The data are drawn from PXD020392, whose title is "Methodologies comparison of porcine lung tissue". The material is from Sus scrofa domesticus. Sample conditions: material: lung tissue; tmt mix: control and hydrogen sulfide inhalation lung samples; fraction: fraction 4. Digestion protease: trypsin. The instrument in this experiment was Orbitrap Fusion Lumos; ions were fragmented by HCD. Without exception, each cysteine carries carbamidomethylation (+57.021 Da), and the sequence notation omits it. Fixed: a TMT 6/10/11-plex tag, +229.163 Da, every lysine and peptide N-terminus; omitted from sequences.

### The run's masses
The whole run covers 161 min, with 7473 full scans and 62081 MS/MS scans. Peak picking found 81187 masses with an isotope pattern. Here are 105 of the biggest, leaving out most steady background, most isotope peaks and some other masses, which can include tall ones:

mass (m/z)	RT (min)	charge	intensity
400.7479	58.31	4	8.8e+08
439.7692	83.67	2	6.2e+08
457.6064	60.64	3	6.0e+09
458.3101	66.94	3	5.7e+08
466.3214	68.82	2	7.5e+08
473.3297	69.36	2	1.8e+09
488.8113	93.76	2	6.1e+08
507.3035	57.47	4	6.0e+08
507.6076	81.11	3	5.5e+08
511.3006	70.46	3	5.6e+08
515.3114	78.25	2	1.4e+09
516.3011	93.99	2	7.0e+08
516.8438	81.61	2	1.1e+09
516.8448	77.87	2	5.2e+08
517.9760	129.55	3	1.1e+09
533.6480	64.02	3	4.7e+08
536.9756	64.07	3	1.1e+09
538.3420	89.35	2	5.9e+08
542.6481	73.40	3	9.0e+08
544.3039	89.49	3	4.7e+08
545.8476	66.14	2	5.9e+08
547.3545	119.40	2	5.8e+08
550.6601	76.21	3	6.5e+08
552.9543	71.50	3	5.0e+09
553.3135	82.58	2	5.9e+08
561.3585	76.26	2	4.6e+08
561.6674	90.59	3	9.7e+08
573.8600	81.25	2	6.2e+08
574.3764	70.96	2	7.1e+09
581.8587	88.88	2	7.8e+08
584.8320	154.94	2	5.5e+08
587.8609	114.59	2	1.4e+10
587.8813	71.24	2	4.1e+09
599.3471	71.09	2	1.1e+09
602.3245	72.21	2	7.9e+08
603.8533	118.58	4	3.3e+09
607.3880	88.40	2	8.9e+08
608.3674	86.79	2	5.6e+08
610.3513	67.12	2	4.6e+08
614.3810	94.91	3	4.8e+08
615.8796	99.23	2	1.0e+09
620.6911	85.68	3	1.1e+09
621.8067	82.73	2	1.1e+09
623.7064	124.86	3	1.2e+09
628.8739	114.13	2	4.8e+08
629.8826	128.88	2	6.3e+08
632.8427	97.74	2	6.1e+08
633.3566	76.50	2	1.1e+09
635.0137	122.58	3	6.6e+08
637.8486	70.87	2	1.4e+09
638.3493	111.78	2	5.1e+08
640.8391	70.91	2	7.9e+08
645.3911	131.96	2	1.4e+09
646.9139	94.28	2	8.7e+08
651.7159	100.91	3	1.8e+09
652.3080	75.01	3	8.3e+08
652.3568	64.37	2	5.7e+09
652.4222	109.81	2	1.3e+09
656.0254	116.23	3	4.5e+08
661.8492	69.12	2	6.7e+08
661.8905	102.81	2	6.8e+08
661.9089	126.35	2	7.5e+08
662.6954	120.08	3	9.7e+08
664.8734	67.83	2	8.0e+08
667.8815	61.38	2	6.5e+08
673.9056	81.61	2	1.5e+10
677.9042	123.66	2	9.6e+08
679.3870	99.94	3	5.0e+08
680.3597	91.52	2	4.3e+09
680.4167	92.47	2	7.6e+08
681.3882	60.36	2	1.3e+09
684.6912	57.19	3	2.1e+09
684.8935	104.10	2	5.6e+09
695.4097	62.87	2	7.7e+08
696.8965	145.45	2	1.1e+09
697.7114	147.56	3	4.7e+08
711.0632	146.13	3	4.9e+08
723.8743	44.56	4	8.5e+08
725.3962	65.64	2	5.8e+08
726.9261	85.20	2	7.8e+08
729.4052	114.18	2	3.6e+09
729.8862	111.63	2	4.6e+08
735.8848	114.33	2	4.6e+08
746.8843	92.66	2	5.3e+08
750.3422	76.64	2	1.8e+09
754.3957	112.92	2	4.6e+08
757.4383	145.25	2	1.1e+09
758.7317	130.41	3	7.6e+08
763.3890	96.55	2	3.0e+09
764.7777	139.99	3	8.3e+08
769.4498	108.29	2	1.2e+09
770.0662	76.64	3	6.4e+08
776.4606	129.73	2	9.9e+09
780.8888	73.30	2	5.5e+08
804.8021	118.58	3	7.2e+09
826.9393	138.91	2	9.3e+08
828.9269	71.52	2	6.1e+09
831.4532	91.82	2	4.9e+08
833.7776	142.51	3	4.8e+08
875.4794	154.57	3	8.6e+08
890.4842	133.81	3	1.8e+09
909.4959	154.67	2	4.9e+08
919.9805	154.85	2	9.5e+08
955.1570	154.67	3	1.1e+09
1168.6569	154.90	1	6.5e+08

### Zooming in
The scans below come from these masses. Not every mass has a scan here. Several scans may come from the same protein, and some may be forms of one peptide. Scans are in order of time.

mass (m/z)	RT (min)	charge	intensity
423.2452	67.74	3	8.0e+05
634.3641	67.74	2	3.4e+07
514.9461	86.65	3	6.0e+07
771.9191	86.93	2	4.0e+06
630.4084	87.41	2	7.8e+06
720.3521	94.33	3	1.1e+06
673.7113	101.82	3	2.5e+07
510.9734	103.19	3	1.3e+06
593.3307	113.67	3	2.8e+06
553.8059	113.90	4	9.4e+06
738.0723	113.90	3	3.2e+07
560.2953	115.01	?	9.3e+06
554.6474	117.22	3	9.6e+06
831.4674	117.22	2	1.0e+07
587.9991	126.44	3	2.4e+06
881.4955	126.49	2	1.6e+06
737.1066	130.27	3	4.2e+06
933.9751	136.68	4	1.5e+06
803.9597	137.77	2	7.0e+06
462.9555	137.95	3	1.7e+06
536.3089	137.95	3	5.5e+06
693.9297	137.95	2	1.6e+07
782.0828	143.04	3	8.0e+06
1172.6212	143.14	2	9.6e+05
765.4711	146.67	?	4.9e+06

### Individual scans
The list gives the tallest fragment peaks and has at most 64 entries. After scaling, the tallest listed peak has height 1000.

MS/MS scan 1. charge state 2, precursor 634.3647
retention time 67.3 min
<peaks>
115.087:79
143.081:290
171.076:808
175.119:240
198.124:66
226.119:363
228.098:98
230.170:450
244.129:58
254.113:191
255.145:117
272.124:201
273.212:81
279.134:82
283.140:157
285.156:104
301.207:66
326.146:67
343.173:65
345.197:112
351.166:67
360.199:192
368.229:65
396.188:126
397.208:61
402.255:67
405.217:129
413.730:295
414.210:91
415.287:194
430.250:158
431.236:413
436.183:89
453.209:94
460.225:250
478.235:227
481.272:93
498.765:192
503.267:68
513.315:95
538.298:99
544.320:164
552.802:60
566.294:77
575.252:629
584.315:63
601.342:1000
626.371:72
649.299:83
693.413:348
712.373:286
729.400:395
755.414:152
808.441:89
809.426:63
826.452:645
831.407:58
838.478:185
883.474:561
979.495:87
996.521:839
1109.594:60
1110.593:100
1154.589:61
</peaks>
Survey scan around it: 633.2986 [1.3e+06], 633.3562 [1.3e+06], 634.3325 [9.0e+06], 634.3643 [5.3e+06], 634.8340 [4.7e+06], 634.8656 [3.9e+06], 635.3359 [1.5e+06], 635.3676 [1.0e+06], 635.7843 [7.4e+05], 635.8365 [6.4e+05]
Peptide candidates:
  AEPVEAVAPR, 99%
Source protein: Poly [ADP-ribose] polymerase (PARP1, A0A0B8RZA8)
Interpreted peaks: y1 at 175.119, y5 at 513.315, y8 at 838.478, b1 at 301.207, b2 at 430.250, b4 at 626.371, b5 at 755.414, b6 at 826.452, y2-NH3 at 255.145, b6-H2O at 808.441, a1 at 273.212, a2 at 402.255, tag ion at 230.170

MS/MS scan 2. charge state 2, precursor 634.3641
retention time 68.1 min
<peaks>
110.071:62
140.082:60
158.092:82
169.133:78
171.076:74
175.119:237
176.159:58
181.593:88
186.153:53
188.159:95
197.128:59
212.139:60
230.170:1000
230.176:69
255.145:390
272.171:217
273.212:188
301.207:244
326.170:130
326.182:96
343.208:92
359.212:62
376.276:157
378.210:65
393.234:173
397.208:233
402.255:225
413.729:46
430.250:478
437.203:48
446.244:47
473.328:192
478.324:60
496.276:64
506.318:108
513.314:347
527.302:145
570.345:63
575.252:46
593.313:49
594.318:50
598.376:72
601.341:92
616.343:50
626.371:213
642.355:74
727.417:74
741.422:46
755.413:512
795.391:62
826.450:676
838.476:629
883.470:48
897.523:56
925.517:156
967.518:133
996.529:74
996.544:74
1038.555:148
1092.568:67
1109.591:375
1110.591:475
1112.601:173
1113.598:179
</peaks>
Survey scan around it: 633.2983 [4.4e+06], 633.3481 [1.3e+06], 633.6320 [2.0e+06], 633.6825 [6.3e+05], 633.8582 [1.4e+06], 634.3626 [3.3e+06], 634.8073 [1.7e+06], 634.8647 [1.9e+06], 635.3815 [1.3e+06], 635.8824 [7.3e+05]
Same precursor as scan 1. Recurring here: that scan's b1, b2, b4, b5, b6, y1, y5 and y8.
Peptide candidates:
  AEPVEAVAPR, 99%
Source protein: Poly [ADP-ribose] polymerase (PARP1, A0A0B8RZA8)
Interpreted peaks: y1 at 175.119, y2 at 272.171, y3 at 343.208, y5 at 513.314, y6 at 642.355, y7 at 741.422, y8 at 838.476, y9 at 967.518, b1 at 301.207, b2 at 430.250, b3 at 527.302, b4 at 626.371, b5 at 755.413, b6 at 826.450, b7 at 925.517, y1-NH3 at 158.092, y2-NH3 at 255.145, y3-NH3 at 326.182, a1 at 273.212, a2 at 402.255, a4 at 598.376, a5 at 727.417, a7 at 897.523, internal PV-CO at 169.133, internal PV at 197.128, internal EPV at 326.170, internal PVEA at 397.208, internal PVEAV at 496.276, tag ion at 230.170

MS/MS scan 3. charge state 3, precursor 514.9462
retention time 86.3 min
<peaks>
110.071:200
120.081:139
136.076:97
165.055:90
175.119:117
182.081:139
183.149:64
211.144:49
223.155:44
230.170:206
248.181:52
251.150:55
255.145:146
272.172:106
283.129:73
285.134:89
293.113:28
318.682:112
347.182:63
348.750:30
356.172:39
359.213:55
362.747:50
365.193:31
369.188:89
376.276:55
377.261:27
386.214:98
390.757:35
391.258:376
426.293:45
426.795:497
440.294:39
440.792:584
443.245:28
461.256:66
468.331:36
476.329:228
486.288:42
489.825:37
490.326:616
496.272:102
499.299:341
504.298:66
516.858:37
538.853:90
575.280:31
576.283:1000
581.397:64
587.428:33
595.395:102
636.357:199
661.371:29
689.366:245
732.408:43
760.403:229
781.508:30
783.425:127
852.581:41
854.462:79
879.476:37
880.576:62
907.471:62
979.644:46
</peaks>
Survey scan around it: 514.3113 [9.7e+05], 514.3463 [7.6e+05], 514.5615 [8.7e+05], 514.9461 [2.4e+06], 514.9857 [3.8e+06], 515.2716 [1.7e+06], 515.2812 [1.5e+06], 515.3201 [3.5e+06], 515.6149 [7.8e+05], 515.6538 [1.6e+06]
Peptide candidates:
  SGSDIAFHLNPR, 99%
Source protein: Galectin (LGALS9, A0A0B8RTI7)
Interpreted peaks: y1 at 175.119, y2 at 272.172, y3 at 386.214, y4 at 499.299, y5 at 636.357, y5 2+ at 318.682, y6 at 783.425, y7 at 854.462, b3 at 461.256, b4 at 576.283, b5 at 689.366, b6 at 760.403, b7 at 907.471, y2-NH3 at 255.145, y3-NH3 at 369.188, b3-H2O at 443.245, a5 at 661.371, a6 at 732.408, a7 at 879.476, internal HL-CO at 223.155, internal HL at 251.150, internal FH at 285.134, internal AFH at 356.172, internal HLN at 365.193, immonium H at 110.071, immonium F at 120.081, tag ion at 230.170

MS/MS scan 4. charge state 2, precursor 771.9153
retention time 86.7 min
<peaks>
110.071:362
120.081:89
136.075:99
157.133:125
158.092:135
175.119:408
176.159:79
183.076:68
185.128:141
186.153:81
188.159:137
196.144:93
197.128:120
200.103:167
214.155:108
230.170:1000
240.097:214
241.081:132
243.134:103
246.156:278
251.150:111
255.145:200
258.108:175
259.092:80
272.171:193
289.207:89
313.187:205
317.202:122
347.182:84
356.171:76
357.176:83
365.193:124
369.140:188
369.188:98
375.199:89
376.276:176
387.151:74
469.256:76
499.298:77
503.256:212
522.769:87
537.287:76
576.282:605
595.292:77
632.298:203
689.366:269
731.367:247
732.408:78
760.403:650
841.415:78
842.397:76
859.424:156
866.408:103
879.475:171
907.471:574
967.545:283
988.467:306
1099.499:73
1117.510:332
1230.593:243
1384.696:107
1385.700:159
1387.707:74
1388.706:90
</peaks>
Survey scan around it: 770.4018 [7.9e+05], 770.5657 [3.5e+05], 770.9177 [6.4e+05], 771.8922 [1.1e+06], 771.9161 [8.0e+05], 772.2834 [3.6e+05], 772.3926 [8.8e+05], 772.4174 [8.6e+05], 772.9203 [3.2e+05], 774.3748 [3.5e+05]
The same neutral mass as scan 3, in a different charge state and at about the same time. Recurring here: that scan's b4, b5, b6, b7, y1, y2 and y4.
Peptide candidates:
  SGSDIAFHLNPR, 99%
Source protein: Galectin (LGALS9, A0A0B8RTI7)
Interpreted peaks: y1 at 175.119, y2 at 272.171, y4 at 499.298, y8 at 967.545, b1 at 317.202, b4 at 576.282, b5 at 689.366, b6 at 760.403, b7 at 907.471, b8 2+ at 522.769, y1-NH3 at 158.092, y2-NH3 at 255.145, y3-NH3 at 369.188, a1 at 289.207, a6 at 732.408, a7 at 879.475, internal AFH at 356.171, internal HLN at 365.193, internal IAFH at 469.256, immonium H at 110.071, immonium F at 120.081, tag ion at 230.170

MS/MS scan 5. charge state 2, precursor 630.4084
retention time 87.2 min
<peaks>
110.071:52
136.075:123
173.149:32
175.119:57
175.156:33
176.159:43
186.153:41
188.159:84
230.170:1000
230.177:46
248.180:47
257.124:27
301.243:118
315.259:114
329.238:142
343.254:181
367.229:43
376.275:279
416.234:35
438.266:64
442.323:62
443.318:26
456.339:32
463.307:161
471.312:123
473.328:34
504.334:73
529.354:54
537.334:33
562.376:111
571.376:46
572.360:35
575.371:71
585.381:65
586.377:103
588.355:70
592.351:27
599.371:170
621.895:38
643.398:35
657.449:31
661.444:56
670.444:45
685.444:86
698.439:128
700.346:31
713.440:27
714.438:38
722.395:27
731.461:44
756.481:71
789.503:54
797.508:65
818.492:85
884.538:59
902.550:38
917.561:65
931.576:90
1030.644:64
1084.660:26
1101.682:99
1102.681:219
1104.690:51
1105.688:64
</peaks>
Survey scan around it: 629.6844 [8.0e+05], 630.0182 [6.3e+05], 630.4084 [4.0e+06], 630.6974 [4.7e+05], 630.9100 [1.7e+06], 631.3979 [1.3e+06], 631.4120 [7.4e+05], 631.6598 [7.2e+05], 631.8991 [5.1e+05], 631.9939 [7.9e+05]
Peptide candidates:
  LQQVVSK, 99%
Source protein: Spectrin beta chain (SPTB, A0A4X1UEV8)
Interpreted peaks: y1 at 376.275, y2 at 463.307, y3 at 562.376, y4 at 661.444, y5 at 789.503, y6 at 917.561, b1 at 343.254, b2 at 471.312, b3 at 599.371, b4 at 698.439, b5 at 797.508, b6 at 884.538, a1 at 315.259, a2 at 443.318, a3 at 571.376, a4 at 670.444, p-NH3 2+ at 621.895, tag ion at 230.170

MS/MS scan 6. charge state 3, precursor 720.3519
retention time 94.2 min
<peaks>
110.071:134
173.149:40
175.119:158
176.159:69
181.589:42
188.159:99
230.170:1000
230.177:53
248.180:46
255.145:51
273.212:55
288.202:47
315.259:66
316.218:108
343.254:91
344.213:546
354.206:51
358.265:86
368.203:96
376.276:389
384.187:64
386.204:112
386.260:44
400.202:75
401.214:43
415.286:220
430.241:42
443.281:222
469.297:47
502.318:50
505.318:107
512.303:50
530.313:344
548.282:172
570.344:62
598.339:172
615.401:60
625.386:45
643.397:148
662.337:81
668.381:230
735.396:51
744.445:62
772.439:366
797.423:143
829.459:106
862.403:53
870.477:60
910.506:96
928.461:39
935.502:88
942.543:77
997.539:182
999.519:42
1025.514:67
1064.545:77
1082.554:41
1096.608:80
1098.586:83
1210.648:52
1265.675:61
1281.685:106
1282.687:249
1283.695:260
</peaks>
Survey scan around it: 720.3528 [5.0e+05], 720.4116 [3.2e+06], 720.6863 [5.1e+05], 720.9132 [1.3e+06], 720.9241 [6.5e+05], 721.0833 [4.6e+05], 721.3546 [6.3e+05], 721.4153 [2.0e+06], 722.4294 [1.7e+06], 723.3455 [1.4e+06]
Peptide candidates:
  GVM(ox)EHLEQQAQDFPER, 90%
Source protein: Spectrin beta chain (SPTB, A0A4X1UEV8)
Interpreted peaks: y1 at 175.119, y3 at 401.214, y4 at 548.282, y7 at 862.403, b2 at 386.260, b4 at 662.337, b5 2+ at 400.202, y3-NH3 at 384.187, b3-CH4SO at 469.297, b4-CH4SO at 598.339, b5-CH4SO at 735.396, a2 at 358.265, immonium H at 110.071, tag ion at 230.170

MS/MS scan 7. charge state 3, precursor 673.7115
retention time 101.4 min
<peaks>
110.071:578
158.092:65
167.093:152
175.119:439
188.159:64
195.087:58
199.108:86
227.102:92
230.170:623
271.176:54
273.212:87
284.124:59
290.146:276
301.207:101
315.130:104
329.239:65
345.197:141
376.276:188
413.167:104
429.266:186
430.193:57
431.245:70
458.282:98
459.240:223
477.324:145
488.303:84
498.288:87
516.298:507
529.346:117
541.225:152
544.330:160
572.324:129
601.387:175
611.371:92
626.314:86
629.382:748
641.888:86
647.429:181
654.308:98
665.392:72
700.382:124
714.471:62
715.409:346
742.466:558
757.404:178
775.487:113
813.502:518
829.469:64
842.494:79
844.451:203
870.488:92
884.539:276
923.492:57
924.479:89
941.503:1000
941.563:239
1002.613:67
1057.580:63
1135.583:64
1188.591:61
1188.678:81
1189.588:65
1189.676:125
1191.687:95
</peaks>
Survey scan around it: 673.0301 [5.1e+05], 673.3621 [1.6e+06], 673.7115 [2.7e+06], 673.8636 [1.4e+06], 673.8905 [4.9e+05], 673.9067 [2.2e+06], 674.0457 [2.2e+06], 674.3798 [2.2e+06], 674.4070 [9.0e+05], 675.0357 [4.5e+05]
Peptide candidates:
  AQSLLAAGHPEGEQIIR, 99%
Source protein: Spectrin beta chain (SPTB, A0A4X1UEV8)
Interpreted peaks: y1 at 175.119, y4 at 529.346, y6 at 715.409, y7 at 844.451, y8 at 941.503, y10 at 1135.583, b1 at 301.207, b2 at 429.266, b3 at 516.298, b4 at 629.382, b5 at 742.466, b6 at 813.502, b7 at 884.539, b8 at 941.563, y1-NH3 at 158.092, y2-NH3 at 271.176, y8-H2O at 923.492, y8-NH3 at 924.479, y11-NH3 at 1189.588, b3-H2O at 498.288, b4-H2O at 611.371, a1 at 273.212, a3 at 488.303, a4 at 601.387, a5 at 714.471, internal GH-CO at 167.093, internal GH at 195.087, internal PE-CO at 199.108, internal PE at 227.102, internal PEG at 284.124, internal GEQ at 315.130, internal PEGE at 413.167, internal PEGEQ at 541.225, internal PEGEQI at 654.308, immonium H at 110.071, tag ion at 230.170

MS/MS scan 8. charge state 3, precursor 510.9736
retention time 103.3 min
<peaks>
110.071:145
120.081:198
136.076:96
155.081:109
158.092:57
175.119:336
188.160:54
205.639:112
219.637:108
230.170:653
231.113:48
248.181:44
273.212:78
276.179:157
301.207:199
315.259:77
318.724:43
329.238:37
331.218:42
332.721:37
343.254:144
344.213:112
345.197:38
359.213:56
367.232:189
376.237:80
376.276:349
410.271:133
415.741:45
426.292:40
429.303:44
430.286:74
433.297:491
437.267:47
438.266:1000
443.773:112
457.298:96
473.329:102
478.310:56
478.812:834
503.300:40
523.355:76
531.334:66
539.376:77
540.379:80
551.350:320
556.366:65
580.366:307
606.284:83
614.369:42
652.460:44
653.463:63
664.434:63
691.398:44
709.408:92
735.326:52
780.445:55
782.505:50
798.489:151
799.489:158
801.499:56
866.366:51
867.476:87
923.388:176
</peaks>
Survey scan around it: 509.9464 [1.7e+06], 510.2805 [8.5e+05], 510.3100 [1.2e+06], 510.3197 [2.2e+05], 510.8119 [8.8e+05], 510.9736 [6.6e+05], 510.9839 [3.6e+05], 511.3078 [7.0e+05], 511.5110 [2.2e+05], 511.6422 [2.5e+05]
Peptide candidates:
  AHLLSAEFGK, 99%
Source protein: Spectrin beta chain (SPTB, A0A4X1UEV8)
Interpreted peaks: y1 at 376.276, y2 at 433.297, y3 at 580.366, y4 at 709.408, y5 at 780.445, y6 at 867.476, b1 at 301.207, b2 at 438.266, b2 2+ at 219.637, b3 at 551.350, b3 2+ at 276.179, b4 at 664.434, b4 2+ at 332.721, b5 2+ at 376.237, y4-H2O at 691.398, b5-H2O 2+ at 367.232, a1 at 273.212, a2 at 410.271, a3 at 523.355, immonium H at 110.071, immonium F at 120.081, tag ion at 230.170

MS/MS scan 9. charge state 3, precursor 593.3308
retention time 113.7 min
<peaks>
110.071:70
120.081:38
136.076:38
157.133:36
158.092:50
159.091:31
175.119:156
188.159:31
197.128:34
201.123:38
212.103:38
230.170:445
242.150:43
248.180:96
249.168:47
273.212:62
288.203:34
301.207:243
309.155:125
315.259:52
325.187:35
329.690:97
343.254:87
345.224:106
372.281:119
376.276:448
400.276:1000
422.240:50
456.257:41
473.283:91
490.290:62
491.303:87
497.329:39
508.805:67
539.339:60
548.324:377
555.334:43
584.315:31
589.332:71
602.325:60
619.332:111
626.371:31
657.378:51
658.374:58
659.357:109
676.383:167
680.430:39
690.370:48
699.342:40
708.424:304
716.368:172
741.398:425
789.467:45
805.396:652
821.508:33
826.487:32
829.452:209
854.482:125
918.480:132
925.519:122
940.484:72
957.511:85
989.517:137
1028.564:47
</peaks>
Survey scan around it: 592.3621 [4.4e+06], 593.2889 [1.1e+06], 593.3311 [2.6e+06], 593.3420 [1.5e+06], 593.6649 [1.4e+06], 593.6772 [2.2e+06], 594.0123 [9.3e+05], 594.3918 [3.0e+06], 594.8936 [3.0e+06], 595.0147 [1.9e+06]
Peptide candidates:
  LM(ox)EADIAIQGDK, 99%
Source protein: Spectrin beta chain (SPTB, A0A4X1UEV8)
Interpreted peaks: y1 at 376.276, y2 at 491.303, y3 at 548.324, y4 at 676.383, y5 at 789.467, b1 at 343.254, b2 at 490.290, b3 at 619.332, b4 at 690.370, b5 at 805.396, b6 at 918.480, b7 at 989.517, y4-H2O at 658.374, y4-NH3 at 659.357, y4-H2O 2+ at 329.690, y6-NH3 2+ at 422.240, b3-CH4SO at 555.334, b4-CH4SO at 626.371, b5-CH4SO at 741.398, b6-CH4SO at 854.482, b7-CH4SO at 925.519, a1 at 315.259, tag ion at 230.170

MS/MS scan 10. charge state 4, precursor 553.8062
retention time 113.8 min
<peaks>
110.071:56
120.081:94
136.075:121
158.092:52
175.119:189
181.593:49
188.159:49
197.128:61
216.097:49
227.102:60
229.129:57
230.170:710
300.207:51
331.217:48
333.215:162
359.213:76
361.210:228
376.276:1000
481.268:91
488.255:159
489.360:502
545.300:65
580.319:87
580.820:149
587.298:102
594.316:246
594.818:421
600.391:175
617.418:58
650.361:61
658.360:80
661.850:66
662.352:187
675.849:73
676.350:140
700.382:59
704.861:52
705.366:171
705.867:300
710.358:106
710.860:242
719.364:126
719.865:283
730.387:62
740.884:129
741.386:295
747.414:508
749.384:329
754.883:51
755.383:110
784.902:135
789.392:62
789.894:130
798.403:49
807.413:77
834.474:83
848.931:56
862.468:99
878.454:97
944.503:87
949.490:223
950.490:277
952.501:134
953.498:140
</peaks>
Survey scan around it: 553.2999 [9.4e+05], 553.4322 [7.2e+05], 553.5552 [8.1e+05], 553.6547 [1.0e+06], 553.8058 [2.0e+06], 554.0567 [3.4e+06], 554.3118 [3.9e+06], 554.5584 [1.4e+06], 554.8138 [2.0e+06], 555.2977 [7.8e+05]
Peptide candidates:
  EELGFRPEYSASQLK, 99%
Source protein: Poly [ADP-ribose] polymerase (PARP1, A0A0B8RZA8)
Interpreted peaks: y1 at 376.276, y2 at 489.360, y3 at 617.418, b1 at 359.213, b2 at 488.255, b4 at 658.360, b6 2+ at 481.268, b8 2+ at 594.316, b9 2+ at 675.849, b10 2+ at 719.364, b11 2+ at 754.883, b12 2+ at 798.403, y3-NH3 at 600.391, b6-NH3 at 944.503, b10-H2O 2+ at 710.358, b12-H2O 2+ at 789.392, a1 at 331.217, immonium F at 120.081, immonium Y at 136.075, tag ion at 230.170
Looks chimeric with: MPSFGLAR (2+), giving y1 at 175.119, y6 at 650.361, y7 at 747.414, b5 at 749.384, b6 at 862.468

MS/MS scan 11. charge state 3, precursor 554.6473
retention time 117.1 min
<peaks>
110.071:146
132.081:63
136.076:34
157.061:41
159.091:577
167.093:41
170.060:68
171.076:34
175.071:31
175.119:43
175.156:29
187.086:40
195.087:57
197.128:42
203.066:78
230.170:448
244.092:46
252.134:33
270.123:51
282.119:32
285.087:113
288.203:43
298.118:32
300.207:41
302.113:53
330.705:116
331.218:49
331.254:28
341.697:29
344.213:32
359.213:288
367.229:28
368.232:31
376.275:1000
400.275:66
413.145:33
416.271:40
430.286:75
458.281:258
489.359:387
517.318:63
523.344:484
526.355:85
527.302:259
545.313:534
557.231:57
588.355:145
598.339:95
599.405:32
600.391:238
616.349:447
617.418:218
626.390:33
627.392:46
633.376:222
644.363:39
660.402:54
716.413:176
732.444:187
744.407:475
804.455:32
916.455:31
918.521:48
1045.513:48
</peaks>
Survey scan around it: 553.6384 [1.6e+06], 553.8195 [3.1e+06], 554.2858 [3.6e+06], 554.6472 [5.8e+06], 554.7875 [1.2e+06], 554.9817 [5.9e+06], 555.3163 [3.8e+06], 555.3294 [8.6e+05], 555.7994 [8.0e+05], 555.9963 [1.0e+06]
Peptide candidates:
  EVSAQWDQLK, 99%
Source protein: Spectrin beta chain (SPTB, A0A4X1UEV8)
Interpreted peaks: y1 at 376.275, y2 at 489.359, y3 at 617.418, y4 at 732.444, y5 at 918.521, b1 at 359.213, b2 at 458.281, b3 at 545.313, b4 at 616.349, b5 at 744.407, b7 at 1045.513, y3-H2O at 599.405, y3-NH3 at 600.391, b3-H2O at 527.302, b4-H2O at 598.339, a1 at 331.218, a2 at 430.286, a3 at 517.318, a4 at 588.355, a5 at 716.413, internal DQ at 244.092, internal WD at 302.113, immonium W at 159.091, tag ion at 230.170

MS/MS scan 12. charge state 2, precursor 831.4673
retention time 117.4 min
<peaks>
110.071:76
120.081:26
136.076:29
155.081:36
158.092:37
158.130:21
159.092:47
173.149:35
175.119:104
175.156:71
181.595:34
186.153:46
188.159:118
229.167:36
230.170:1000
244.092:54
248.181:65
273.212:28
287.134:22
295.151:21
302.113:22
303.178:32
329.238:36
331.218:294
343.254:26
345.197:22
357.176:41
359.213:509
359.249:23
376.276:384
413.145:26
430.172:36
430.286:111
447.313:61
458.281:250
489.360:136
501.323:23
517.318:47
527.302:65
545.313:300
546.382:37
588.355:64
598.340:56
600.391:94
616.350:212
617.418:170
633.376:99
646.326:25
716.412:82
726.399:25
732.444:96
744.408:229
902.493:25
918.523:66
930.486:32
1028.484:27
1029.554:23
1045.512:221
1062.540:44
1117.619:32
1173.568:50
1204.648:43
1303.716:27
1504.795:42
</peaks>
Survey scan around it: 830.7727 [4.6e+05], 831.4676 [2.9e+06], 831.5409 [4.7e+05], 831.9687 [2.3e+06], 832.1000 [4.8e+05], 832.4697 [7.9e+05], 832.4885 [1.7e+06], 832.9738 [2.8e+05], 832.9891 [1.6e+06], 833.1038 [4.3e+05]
The same neutral mass as scan 11, at another charge and at about the same time. Recurring here: scan 11's b4, b5, b7, y1, y2, y3, y4 and y5.
Peptide candidates:
  EVSAQWDQLK, 99%
Source protein: Spectrin beta chain (SPTB, A0A4X1UEV8)
Interpreted peaks: y1 at 376.276, y2 at 489.360, y3 at 617.418, y4 at 732.444, y5 at 918.523, y7 at 1117.619, y8 at 1204.648, y9 at 1303.716, b1 at 359.213, b2 at 458.281, b3 at 545.313, b4 at 616.350, b5 at 744.408, b6 at 930.486, b7 at 1045.512, b8 at 1173.568, y1-NH3 at 359.249, y3-NH3 at 600.391, y6-NH3 at 1029.554, b3-H2O at 527.302, b4-H2O at 598.340, b5-H2O at 726.399, b7-NH3 at 1028.484, a1 at 331.218, a2 at 430.286, a3 at 517.318, a4 at 588.355, a5 at 716.412, a6 at 902.493, internal DQ at 244.092, internal SAQ at 287.134, internal WD at 302.113, internal DQL at 357.176, internal QWD at 430.172, immonium W at 159.092, tag ion at 230.170

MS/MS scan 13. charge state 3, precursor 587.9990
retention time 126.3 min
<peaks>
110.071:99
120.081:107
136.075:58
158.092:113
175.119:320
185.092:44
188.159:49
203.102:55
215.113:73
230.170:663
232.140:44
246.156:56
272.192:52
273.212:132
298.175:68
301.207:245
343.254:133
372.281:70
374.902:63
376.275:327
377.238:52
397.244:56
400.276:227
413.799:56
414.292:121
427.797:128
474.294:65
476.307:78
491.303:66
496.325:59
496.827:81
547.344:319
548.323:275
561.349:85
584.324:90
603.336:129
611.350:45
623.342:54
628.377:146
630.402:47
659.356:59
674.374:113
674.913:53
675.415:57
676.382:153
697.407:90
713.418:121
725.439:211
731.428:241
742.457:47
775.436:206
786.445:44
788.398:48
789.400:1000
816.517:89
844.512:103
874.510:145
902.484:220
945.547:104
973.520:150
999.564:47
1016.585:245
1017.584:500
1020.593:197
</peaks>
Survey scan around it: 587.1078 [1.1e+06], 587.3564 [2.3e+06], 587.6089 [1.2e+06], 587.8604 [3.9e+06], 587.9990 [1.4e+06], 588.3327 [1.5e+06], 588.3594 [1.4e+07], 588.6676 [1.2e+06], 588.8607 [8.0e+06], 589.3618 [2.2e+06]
Against scan 9, this peptide measures about 16.00 Da lighter. The peaks in common include scan 9's b1, y1, y2, y3 and y4. Moved by the same mass: that scan's b2 to 474.294, b3 to 603.336, b4 to 674.374, b5 to 789.400, b6 to 902.484.
Peptide candidates:
  LMEADIAIQGDK, 99%
Source protein: Spectrin beta chain (SPTB, A0A4X1UEV8)
Interpreted peaks: y1 at 376.275, y2 at 491.303, y2 2+ at 246.156, y3 at 548.323, y4 at 676.382, b1 at 343.254, b2 at 474.294, b3 at 603.336, b4 at 674.374, b5 at 789.400, b6 at 902.484, b7 at 973.520, y4-NH3 at 659.356, tag ion at 230.170

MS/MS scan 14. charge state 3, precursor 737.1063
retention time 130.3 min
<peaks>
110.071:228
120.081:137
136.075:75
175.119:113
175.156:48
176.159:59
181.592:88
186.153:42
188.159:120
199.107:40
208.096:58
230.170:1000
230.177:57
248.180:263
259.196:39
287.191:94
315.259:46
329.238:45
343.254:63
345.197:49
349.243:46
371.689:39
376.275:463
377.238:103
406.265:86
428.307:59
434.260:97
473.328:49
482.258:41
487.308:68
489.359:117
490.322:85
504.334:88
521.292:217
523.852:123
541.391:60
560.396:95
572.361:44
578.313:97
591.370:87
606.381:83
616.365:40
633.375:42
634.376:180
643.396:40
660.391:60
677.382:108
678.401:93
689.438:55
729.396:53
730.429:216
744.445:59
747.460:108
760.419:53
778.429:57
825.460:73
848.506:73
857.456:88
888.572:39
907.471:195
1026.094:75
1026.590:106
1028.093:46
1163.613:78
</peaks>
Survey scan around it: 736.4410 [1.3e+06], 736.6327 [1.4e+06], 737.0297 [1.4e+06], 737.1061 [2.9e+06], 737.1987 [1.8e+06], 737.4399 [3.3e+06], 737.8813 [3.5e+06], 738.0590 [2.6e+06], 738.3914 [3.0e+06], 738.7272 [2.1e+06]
Peptide candidates:
  GFSLLTAEDKEALK, 99%
Source protein: Poly [ADP-ribose] polymerase (PARP1, A0A0B8RZA8)
Interpreted peaks: y1 at 376.275, y2 at 489.359, y3 at 560.396, y4 at 689.438, y5 2+ at 523.852, b1 at 287.191, b2 at 434.260, b3 at 521.292, b4 at 634.376, b5 at 747.460, b6 at 848.506, b9 at 1163.613, b11 2+ at 825.460, y6-H2O 2+ at 572.361, b4-H2O at 616.365, a1 at 259.196, a2 at 406.265, a4 at 606.381, immonium F at 120.081, tag ion at 230.170

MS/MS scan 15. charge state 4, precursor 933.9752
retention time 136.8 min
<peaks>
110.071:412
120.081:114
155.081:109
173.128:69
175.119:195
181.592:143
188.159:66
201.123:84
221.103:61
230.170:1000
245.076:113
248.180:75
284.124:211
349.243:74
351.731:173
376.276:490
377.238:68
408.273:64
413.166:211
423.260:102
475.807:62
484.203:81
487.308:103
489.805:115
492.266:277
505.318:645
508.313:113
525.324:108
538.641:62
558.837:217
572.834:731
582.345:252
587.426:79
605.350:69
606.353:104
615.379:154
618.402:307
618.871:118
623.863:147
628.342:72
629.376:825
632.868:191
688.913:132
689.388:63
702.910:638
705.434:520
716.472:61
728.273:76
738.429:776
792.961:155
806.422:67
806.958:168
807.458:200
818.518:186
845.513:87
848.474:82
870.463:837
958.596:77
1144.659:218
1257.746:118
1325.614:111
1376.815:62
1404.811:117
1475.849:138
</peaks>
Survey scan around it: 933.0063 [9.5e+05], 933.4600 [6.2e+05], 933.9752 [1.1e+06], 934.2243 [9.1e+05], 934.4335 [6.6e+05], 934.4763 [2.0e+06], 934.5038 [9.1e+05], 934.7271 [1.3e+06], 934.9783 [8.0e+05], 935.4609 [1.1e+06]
Peptide candidates:
  KEELGELFAHM(ox)PSPGEEAEDEDLSIEK, 98%
Source protein: Spectrin beta chain (SPTB, A0A4X1UEV8)
Interpreted peaks: y1 at 376.276, y2 at 505.318, y3 at 618.402, y4 at 705.434, y5 at 818.518, b1 at 587.426, b2 at 716.472, b3 at 845.513, b3 2+ at 423.260, b4 at 958.596, b5 2+ at 508.313, b6 at 1144.659, b6 2+ at 572.834, b7 at 1257.746, b7 2+ at 629.376, b8 at 1404.811, b8 2+ at 702.910, b9 at 1475.849, b9 2+ at 738.429, b10 2+ at 806.958, y2-H2O at 487.308, a8 at 1376.815, internal PG at 155.081, internal LS-CO at 173.128, internal LS at 201.123, internal ED at 245.076, internal PGE at 284.124, internal PGEE at 413.166, internal PGEEA at 484.203, immonium H at 110.071, immonium F at 120.081, tag ion at 230.170, b10 2+ M+1 at 807.458

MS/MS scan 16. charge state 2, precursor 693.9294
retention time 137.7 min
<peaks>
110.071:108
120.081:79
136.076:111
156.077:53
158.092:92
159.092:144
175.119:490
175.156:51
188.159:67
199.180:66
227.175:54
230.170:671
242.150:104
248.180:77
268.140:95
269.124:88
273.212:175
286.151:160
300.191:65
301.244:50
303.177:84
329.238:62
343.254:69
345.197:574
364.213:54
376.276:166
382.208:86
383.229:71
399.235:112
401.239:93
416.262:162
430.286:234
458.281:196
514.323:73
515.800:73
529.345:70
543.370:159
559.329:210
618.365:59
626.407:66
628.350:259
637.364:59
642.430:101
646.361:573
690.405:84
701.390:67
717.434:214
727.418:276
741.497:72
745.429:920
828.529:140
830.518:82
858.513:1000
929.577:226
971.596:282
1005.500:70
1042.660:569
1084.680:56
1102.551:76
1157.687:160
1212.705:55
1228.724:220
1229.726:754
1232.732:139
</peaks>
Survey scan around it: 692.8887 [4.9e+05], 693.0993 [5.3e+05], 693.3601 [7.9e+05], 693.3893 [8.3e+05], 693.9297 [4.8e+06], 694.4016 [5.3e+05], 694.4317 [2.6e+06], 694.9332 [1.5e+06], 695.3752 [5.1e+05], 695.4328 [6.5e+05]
Peptide candidates:
  DLTSVLILQR, 99%
Source protein: Spectrin beta chain (SPTB, A0A4X1UEV8)
Interpreted peaks: y1 at 175.119, y2 at 303.177, y3 at 416.262, y4 at 529.345, y5 at 642.430, y6 at 741.497, y7 at 828.529, y8 at 929.577, y9 at 1042.660, b1 at 345.197, b2 at 458.281, b3 at 559.329, b4 at 646.361, b5 at 745.429, b6 at 858.513, b7 at 971.596, b8 at 1084.680, y1-NH3 at 158.092, y2-NH3 at 286.151, y3-NH3 at 399.235, b4-H2O at 628.350, b5-H2O at 727.418, a2 at 430.286, a4 at 618.365, a5 at 717.434, a6 at 830.518, internal LI-CO at 199.180, internal LI at 227.175, internal LQ at 242.150, internal SVL at 300.191, internal LTSV at 401.239, tag ion at 230.170
Looks chimeric with: VTIM(ox)WTPPESPVTGYR (3+), giving b3 at 543.370, b4 at 690.405, y9 at 1005.500, y10 at 1102.551

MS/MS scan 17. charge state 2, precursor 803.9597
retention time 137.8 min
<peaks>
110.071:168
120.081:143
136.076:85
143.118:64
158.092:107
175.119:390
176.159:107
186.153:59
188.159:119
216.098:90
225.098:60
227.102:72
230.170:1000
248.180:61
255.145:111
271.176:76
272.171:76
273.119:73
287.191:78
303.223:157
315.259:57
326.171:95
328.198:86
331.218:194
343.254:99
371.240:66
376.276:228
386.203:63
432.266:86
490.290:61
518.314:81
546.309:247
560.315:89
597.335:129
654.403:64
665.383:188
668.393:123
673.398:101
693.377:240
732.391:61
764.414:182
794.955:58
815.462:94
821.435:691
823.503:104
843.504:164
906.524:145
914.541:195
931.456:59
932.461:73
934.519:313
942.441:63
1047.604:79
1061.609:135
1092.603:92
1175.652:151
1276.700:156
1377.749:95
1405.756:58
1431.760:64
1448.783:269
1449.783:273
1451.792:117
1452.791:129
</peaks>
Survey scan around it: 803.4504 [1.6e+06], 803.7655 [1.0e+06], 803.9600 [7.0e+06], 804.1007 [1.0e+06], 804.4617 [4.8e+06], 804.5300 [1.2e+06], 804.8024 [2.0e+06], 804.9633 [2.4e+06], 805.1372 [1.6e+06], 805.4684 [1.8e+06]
Peptide candidates:
  TTNFAGILSQGLR, 99%
Source protein: Poly [ADP-ribose] polymerase (PARP1, A0A0B8RZA8)
Interpreted peaks: y1 at 175.119, y5 at 560.315, y6 at 673.398, y8 at 843.504, y9 at 914.541, y10 at 1061.609, y11 at 1175.652, y12 at 1276.700, b1 at 331.218, b2 at 432.266, b3 at 546.309, b4 at 693.377, b5 at 764.414, b6 at 821.435, b7 at 934.519, b8 at 1047.604, y1-NH3 at 158.092, y2-NH3 at 271.176, y3-NH3 at 328.198, a1 at 303.223, a3 at 518.314, a4 at 665.383, a7 at 906.524, p-H2O 2+ at 794.955, internal TN at 216.098, internal SQG at 273.119, internal LSQG at 386.203, immonium F at 120.081, tag ion at 230.170
Looks chimeric with: LM(ox)QNFLSHTGPDLIPEVPR (3+), giving y2 at 272.171, y3 at 371.240, b2 at 490.290, y5 at 597.335, b4 at 732.391, y7 at 823.503, y10 at 1092.603

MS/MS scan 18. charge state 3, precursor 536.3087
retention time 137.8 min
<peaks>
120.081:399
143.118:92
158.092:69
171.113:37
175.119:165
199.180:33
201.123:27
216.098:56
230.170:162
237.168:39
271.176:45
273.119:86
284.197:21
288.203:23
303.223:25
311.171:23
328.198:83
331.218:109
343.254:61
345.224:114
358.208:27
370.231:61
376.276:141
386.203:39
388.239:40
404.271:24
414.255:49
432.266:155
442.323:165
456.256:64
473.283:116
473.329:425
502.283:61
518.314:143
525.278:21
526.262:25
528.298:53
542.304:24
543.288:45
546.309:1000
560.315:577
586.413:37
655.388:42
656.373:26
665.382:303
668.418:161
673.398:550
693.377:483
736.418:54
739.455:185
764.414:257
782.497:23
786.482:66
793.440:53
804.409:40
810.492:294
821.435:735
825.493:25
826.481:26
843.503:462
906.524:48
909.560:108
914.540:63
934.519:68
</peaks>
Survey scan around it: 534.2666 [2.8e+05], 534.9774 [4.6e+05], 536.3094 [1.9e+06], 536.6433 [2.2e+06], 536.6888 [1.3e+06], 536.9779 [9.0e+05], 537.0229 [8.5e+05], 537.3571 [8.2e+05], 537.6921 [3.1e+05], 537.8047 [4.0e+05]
The same neutral mass as scan 17, at another charge and at about the same time. The peaks in common include that scan's b5, b6, b7, y1, y5, y6, y8 and y9.
Peptide candidates:
  TTNFAGILSQGLR, 99%
Source protein: Poly [ADP-ribose] polymerase (PARP1, A0A0B8RZA8)
Interpreted peaks: y1 at 175.119, y2 at 288.203, y3 at 345.224, y4 at 473.283, y5 at 560.315, y6 at 673.398, y7 at 786.482, y8 at 843.503, y9 at 914.540, b1 at 331.218, b2 at 432.266, b3 at 546.309, b4 at 693.377, b5 at 764.414, b6 at 821.435, b7 at 934.519, y1-NH3 at 158.092, y2-NH3 at 271.176, y3-NH3 at 328.198, y4-NH3 at 456.256, y5-H2O at 542.304, y5-NH3 at 543.288, y6-H2O at 655.388, y6-NH3 at 656.373, y8-H2O at 825.493, y8-NH3 at 826.481, b2-H2O at 414.255, b3-H2O at 528.298, b6-NH3 at 804.409, a1 at 303.223, a2 at 404.271, a3 at 518.314, a4 at 665.382, a5 at 736.418, a6 at 793.440, a7 at 906.524, internal GI-CO at 143.118, internal GI at 171.113, internal LS at 201.123, internal TN at 216.098, internal SQG at 273.119, internal GIL at 284.197, internal LSQG at 386.203, immonium F at 120.081, tag ion at 230.170
Looks chimeric with: IVPEAAVIIPK (3+), giving y1 at 376.276, b2 at 442.323, y2 at 473.329, y3 at 586.413, b4 at 668.418, b5 at 739.455, b6 at 810.492, b7 at 909.560

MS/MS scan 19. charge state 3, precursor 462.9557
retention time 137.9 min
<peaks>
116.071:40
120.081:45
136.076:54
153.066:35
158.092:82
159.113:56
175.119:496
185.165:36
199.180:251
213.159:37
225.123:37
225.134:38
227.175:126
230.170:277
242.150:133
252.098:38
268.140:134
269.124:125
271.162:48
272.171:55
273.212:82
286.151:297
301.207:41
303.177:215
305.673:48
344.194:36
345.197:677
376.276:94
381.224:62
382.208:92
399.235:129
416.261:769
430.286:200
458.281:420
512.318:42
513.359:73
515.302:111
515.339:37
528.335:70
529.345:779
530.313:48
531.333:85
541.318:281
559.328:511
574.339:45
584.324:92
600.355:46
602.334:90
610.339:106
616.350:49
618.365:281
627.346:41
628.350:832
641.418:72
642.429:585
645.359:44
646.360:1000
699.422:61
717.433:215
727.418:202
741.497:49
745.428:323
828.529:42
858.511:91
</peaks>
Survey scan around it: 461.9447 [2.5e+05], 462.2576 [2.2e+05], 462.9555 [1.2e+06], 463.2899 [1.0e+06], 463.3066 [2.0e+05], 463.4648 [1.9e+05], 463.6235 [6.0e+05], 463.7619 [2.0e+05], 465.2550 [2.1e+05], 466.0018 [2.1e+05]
Same neutral mass as scan 16, at another charge and at about the same time. Recurring here: scan 16's b6, y1, y2, y3, y4, y5, y6 and y7.
Peptide candidates:
  DLTSVLILQR, 99%
Source protein: Spectrin beta chain (SPTB, A0A4X1UEV8)
Interpreted peaks: y1 at 175.119, y2 at 303.177, y3 at 416.261, y4 at 529.345, y5 at 642.429, y6 at 741.497, y7 at 828.529, b1 at 345.197, b2 at 458.281, b3 at 559.328, b4 at 646.360, b5 at 745.428, b6 at 858.511, y1-NH3 at 158.092, y2-NH3 at 286.151, y3-NH3 at 399.235, y4-NH3 at 512.318, b3-H2O at 541.318, b4-H2O at 628.350, b5-H2O at 727.418, a2 at 430.286, a3 at 531.333, a4 at 618.365, a5 at 717.433, internal VL-CO at 185.165, internal LI-CO at 199.180, internal VL at 213.159, internal LI at 227.175, internal LQ at 242.150, tag ion at 230.170

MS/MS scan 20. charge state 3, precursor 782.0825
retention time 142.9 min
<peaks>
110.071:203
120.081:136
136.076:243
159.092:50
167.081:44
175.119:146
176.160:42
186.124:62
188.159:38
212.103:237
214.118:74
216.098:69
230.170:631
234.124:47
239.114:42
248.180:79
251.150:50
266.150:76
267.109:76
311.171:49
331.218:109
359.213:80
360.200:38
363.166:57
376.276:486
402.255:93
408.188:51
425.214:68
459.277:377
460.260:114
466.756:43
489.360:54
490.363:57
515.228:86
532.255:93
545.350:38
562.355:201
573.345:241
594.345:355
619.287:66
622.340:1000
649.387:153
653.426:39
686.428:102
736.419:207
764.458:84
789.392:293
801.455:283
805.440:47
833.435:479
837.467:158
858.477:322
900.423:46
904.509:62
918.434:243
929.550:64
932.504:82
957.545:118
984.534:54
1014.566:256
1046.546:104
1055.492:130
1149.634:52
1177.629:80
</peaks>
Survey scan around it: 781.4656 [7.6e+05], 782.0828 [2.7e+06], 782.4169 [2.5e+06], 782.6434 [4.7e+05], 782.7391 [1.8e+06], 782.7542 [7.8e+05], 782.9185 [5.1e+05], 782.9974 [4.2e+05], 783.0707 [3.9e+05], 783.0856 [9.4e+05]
Peptide candidates:
  TAGYPNVNVTNFTSSWK, 99%
Source protein: Spectrin beta chain (SPTB, A0A4X1UEV8)
Interpreted peaks: y1 at 376.276, y2 at 562.355, y3 at 649.387, y4 at 736.419, y5 at 837.467, y6 at 984.534, b1 at 331.218, b2 at 402.255, b3 at 459.277, b4 at 622.340, b6 at 833.435, b7 at 932.504, b8 at 1046.546, y4-NH3 2+ at 360.200, a4 at 594.345, a6 at 805.440, a7 at 904.509, internal NV-CO at 186.124, internal PN at 212.103, internal NV at 214.118, internal TN at 216.098, internal PNV at 311.171, internal TNF at 363.166, internal PNVN at 425.214, immonium F at 120.081, immonium Y at 136.076, immonium W at 159.092, tag ion at 230.170

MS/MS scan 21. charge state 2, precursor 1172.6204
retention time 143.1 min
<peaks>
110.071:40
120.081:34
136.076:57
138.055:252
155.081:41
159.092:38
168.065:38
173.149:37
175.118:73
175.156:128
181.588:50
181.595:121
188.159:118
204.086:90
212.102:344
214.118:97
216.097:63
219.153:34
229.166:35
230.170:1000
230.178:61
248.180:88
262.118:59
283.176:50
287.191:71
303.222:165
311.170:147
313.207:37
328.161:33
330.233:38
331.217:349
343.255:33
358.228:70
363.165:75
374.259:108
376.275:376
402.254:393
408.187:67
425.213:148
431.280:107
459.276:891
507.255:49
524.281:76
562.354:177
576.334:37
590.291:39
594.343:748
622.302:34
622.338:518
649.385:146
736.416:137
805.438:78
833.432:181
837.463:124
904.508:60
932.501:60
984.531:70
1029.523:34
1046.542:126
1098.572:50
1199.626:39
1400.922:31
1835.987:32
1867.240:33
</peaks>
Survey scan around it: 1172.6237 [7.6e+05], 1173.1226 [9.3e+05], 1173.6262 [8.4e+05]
The same neutral mass as scan 20, at another charge and at about the same time. The peaks in common include scan 20's b7, b8, y1, y2, y3, y4, y5 and y6.
Peptide candidates:
  TAGYPNVNVTNFTSSWK, 99%
Source protein: Spectrin beta chain (SPTB, A0A4X1UEV8)
Interpreted peaks: y1 at 376.275, y2 at 562.354, y3 at 649.385, y4 at 736.416, y5 at 837.463, y6 at 984.531, y7 at 1098.572, y8 at 1199.626, b1 at 331.217, b2 at 402.254, b3 at 459.276, b4 at 622.338, b6 at 833.432, b7 at 932.501, b8 at 1046.542, b8-NH3 at 1029.523, a1 at 303.222, a2 at 374.259, a3 at 431.280, a4 at 594.343, a6 at 805.438, a7 at 904.508, internal PN at 212.102, internal NV at 214.118, internal TN at 216.097, internal NF at 262.118, internal PNV at 311.170, internal NVN at 328.161, internal TNF at 363.165, internal PNVN at 425.213, internal PNVNV at 524.281, immonium F at 120.081, immonium Y at 136.076, immonium W at 159.092, tag ion at 230.170

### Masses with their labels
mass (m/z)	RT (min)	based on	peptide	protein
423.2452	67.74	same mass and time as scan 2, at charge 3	AEPVEAVAPR	PARP1
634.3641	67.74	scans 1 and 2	AEPVEAVAPR	PARP1
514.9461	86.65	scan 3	SGSDIAFHLNPR	LGALS9
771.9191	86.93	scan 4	SGSDIAFHLNPR	LGALS9
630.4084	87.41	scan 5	LQQVVSK	SPTB
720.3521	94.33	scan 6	GVM(ox)EHLEQQAQDFPER	SPTB
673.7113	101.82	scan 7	AQSLLAAGHPEGEQIIR	SPTB
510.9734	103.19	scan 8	AHLLSAEFGK	SPTB
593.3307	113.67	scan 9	LM(ox)EADIAIQGDK	SPTB
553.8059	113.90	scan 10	EELGFRPEYSASQLK	PARP1
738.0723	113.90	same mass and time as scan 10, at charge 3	EELGFRPEYSASQLK	PARP1
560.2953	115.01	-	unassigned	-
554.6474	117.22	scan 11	EVSAQWDQLK	SPTB
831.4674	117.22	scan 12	EVSAQWDQLK	SPTB
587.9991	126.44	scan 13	LMEADIAIQGDK	SPTB
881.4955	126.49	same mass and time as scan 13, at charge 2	LMEADIAIQGDK	SPTB
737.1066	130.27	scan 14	GFSLLTAEDKEALK	PARP1
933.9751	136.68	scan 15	KEELGELFAHM(ox)PSPGEEAEDEDLSIEK	SPTB
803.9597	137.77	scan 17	TTNFAGILSQGLR	PARP1
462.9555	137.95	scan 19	DLTSVLILQR	SPTB
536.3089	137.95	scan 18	TTNFAGILSQGLR	PARP1
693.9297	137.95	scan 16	DLTSVLILQR	SPTB
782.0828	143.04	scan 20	TAGYPNVNVTNFTSSWK	SPTB
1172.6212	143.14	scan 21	TAGYPNVNVTNFTSSWK	SPTB
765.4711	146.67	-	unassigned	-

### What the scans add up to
- Scans 1, 2, 10, 14, 17 and 18: 4 peptides of Poly [ADP-ribose] polymerase (PARP1, A0A0B8RZA8). These scans cover residues 168-196, 491-500 and 870-882 of its 1018 residues.
- Scans 5, 6, 7, 8, 9, 11, 12, 13, 15, 16, 19, 20 and 21: 9 peptides of Spectrin beta chain (SPTB, A0A4X1UEV8). These scans cover residues 281-297, 643-652, 666-677, 762-771, 814-823, 901-916, 1536-1562, 1751-1767 and 2088-2094 of its 2434 residues.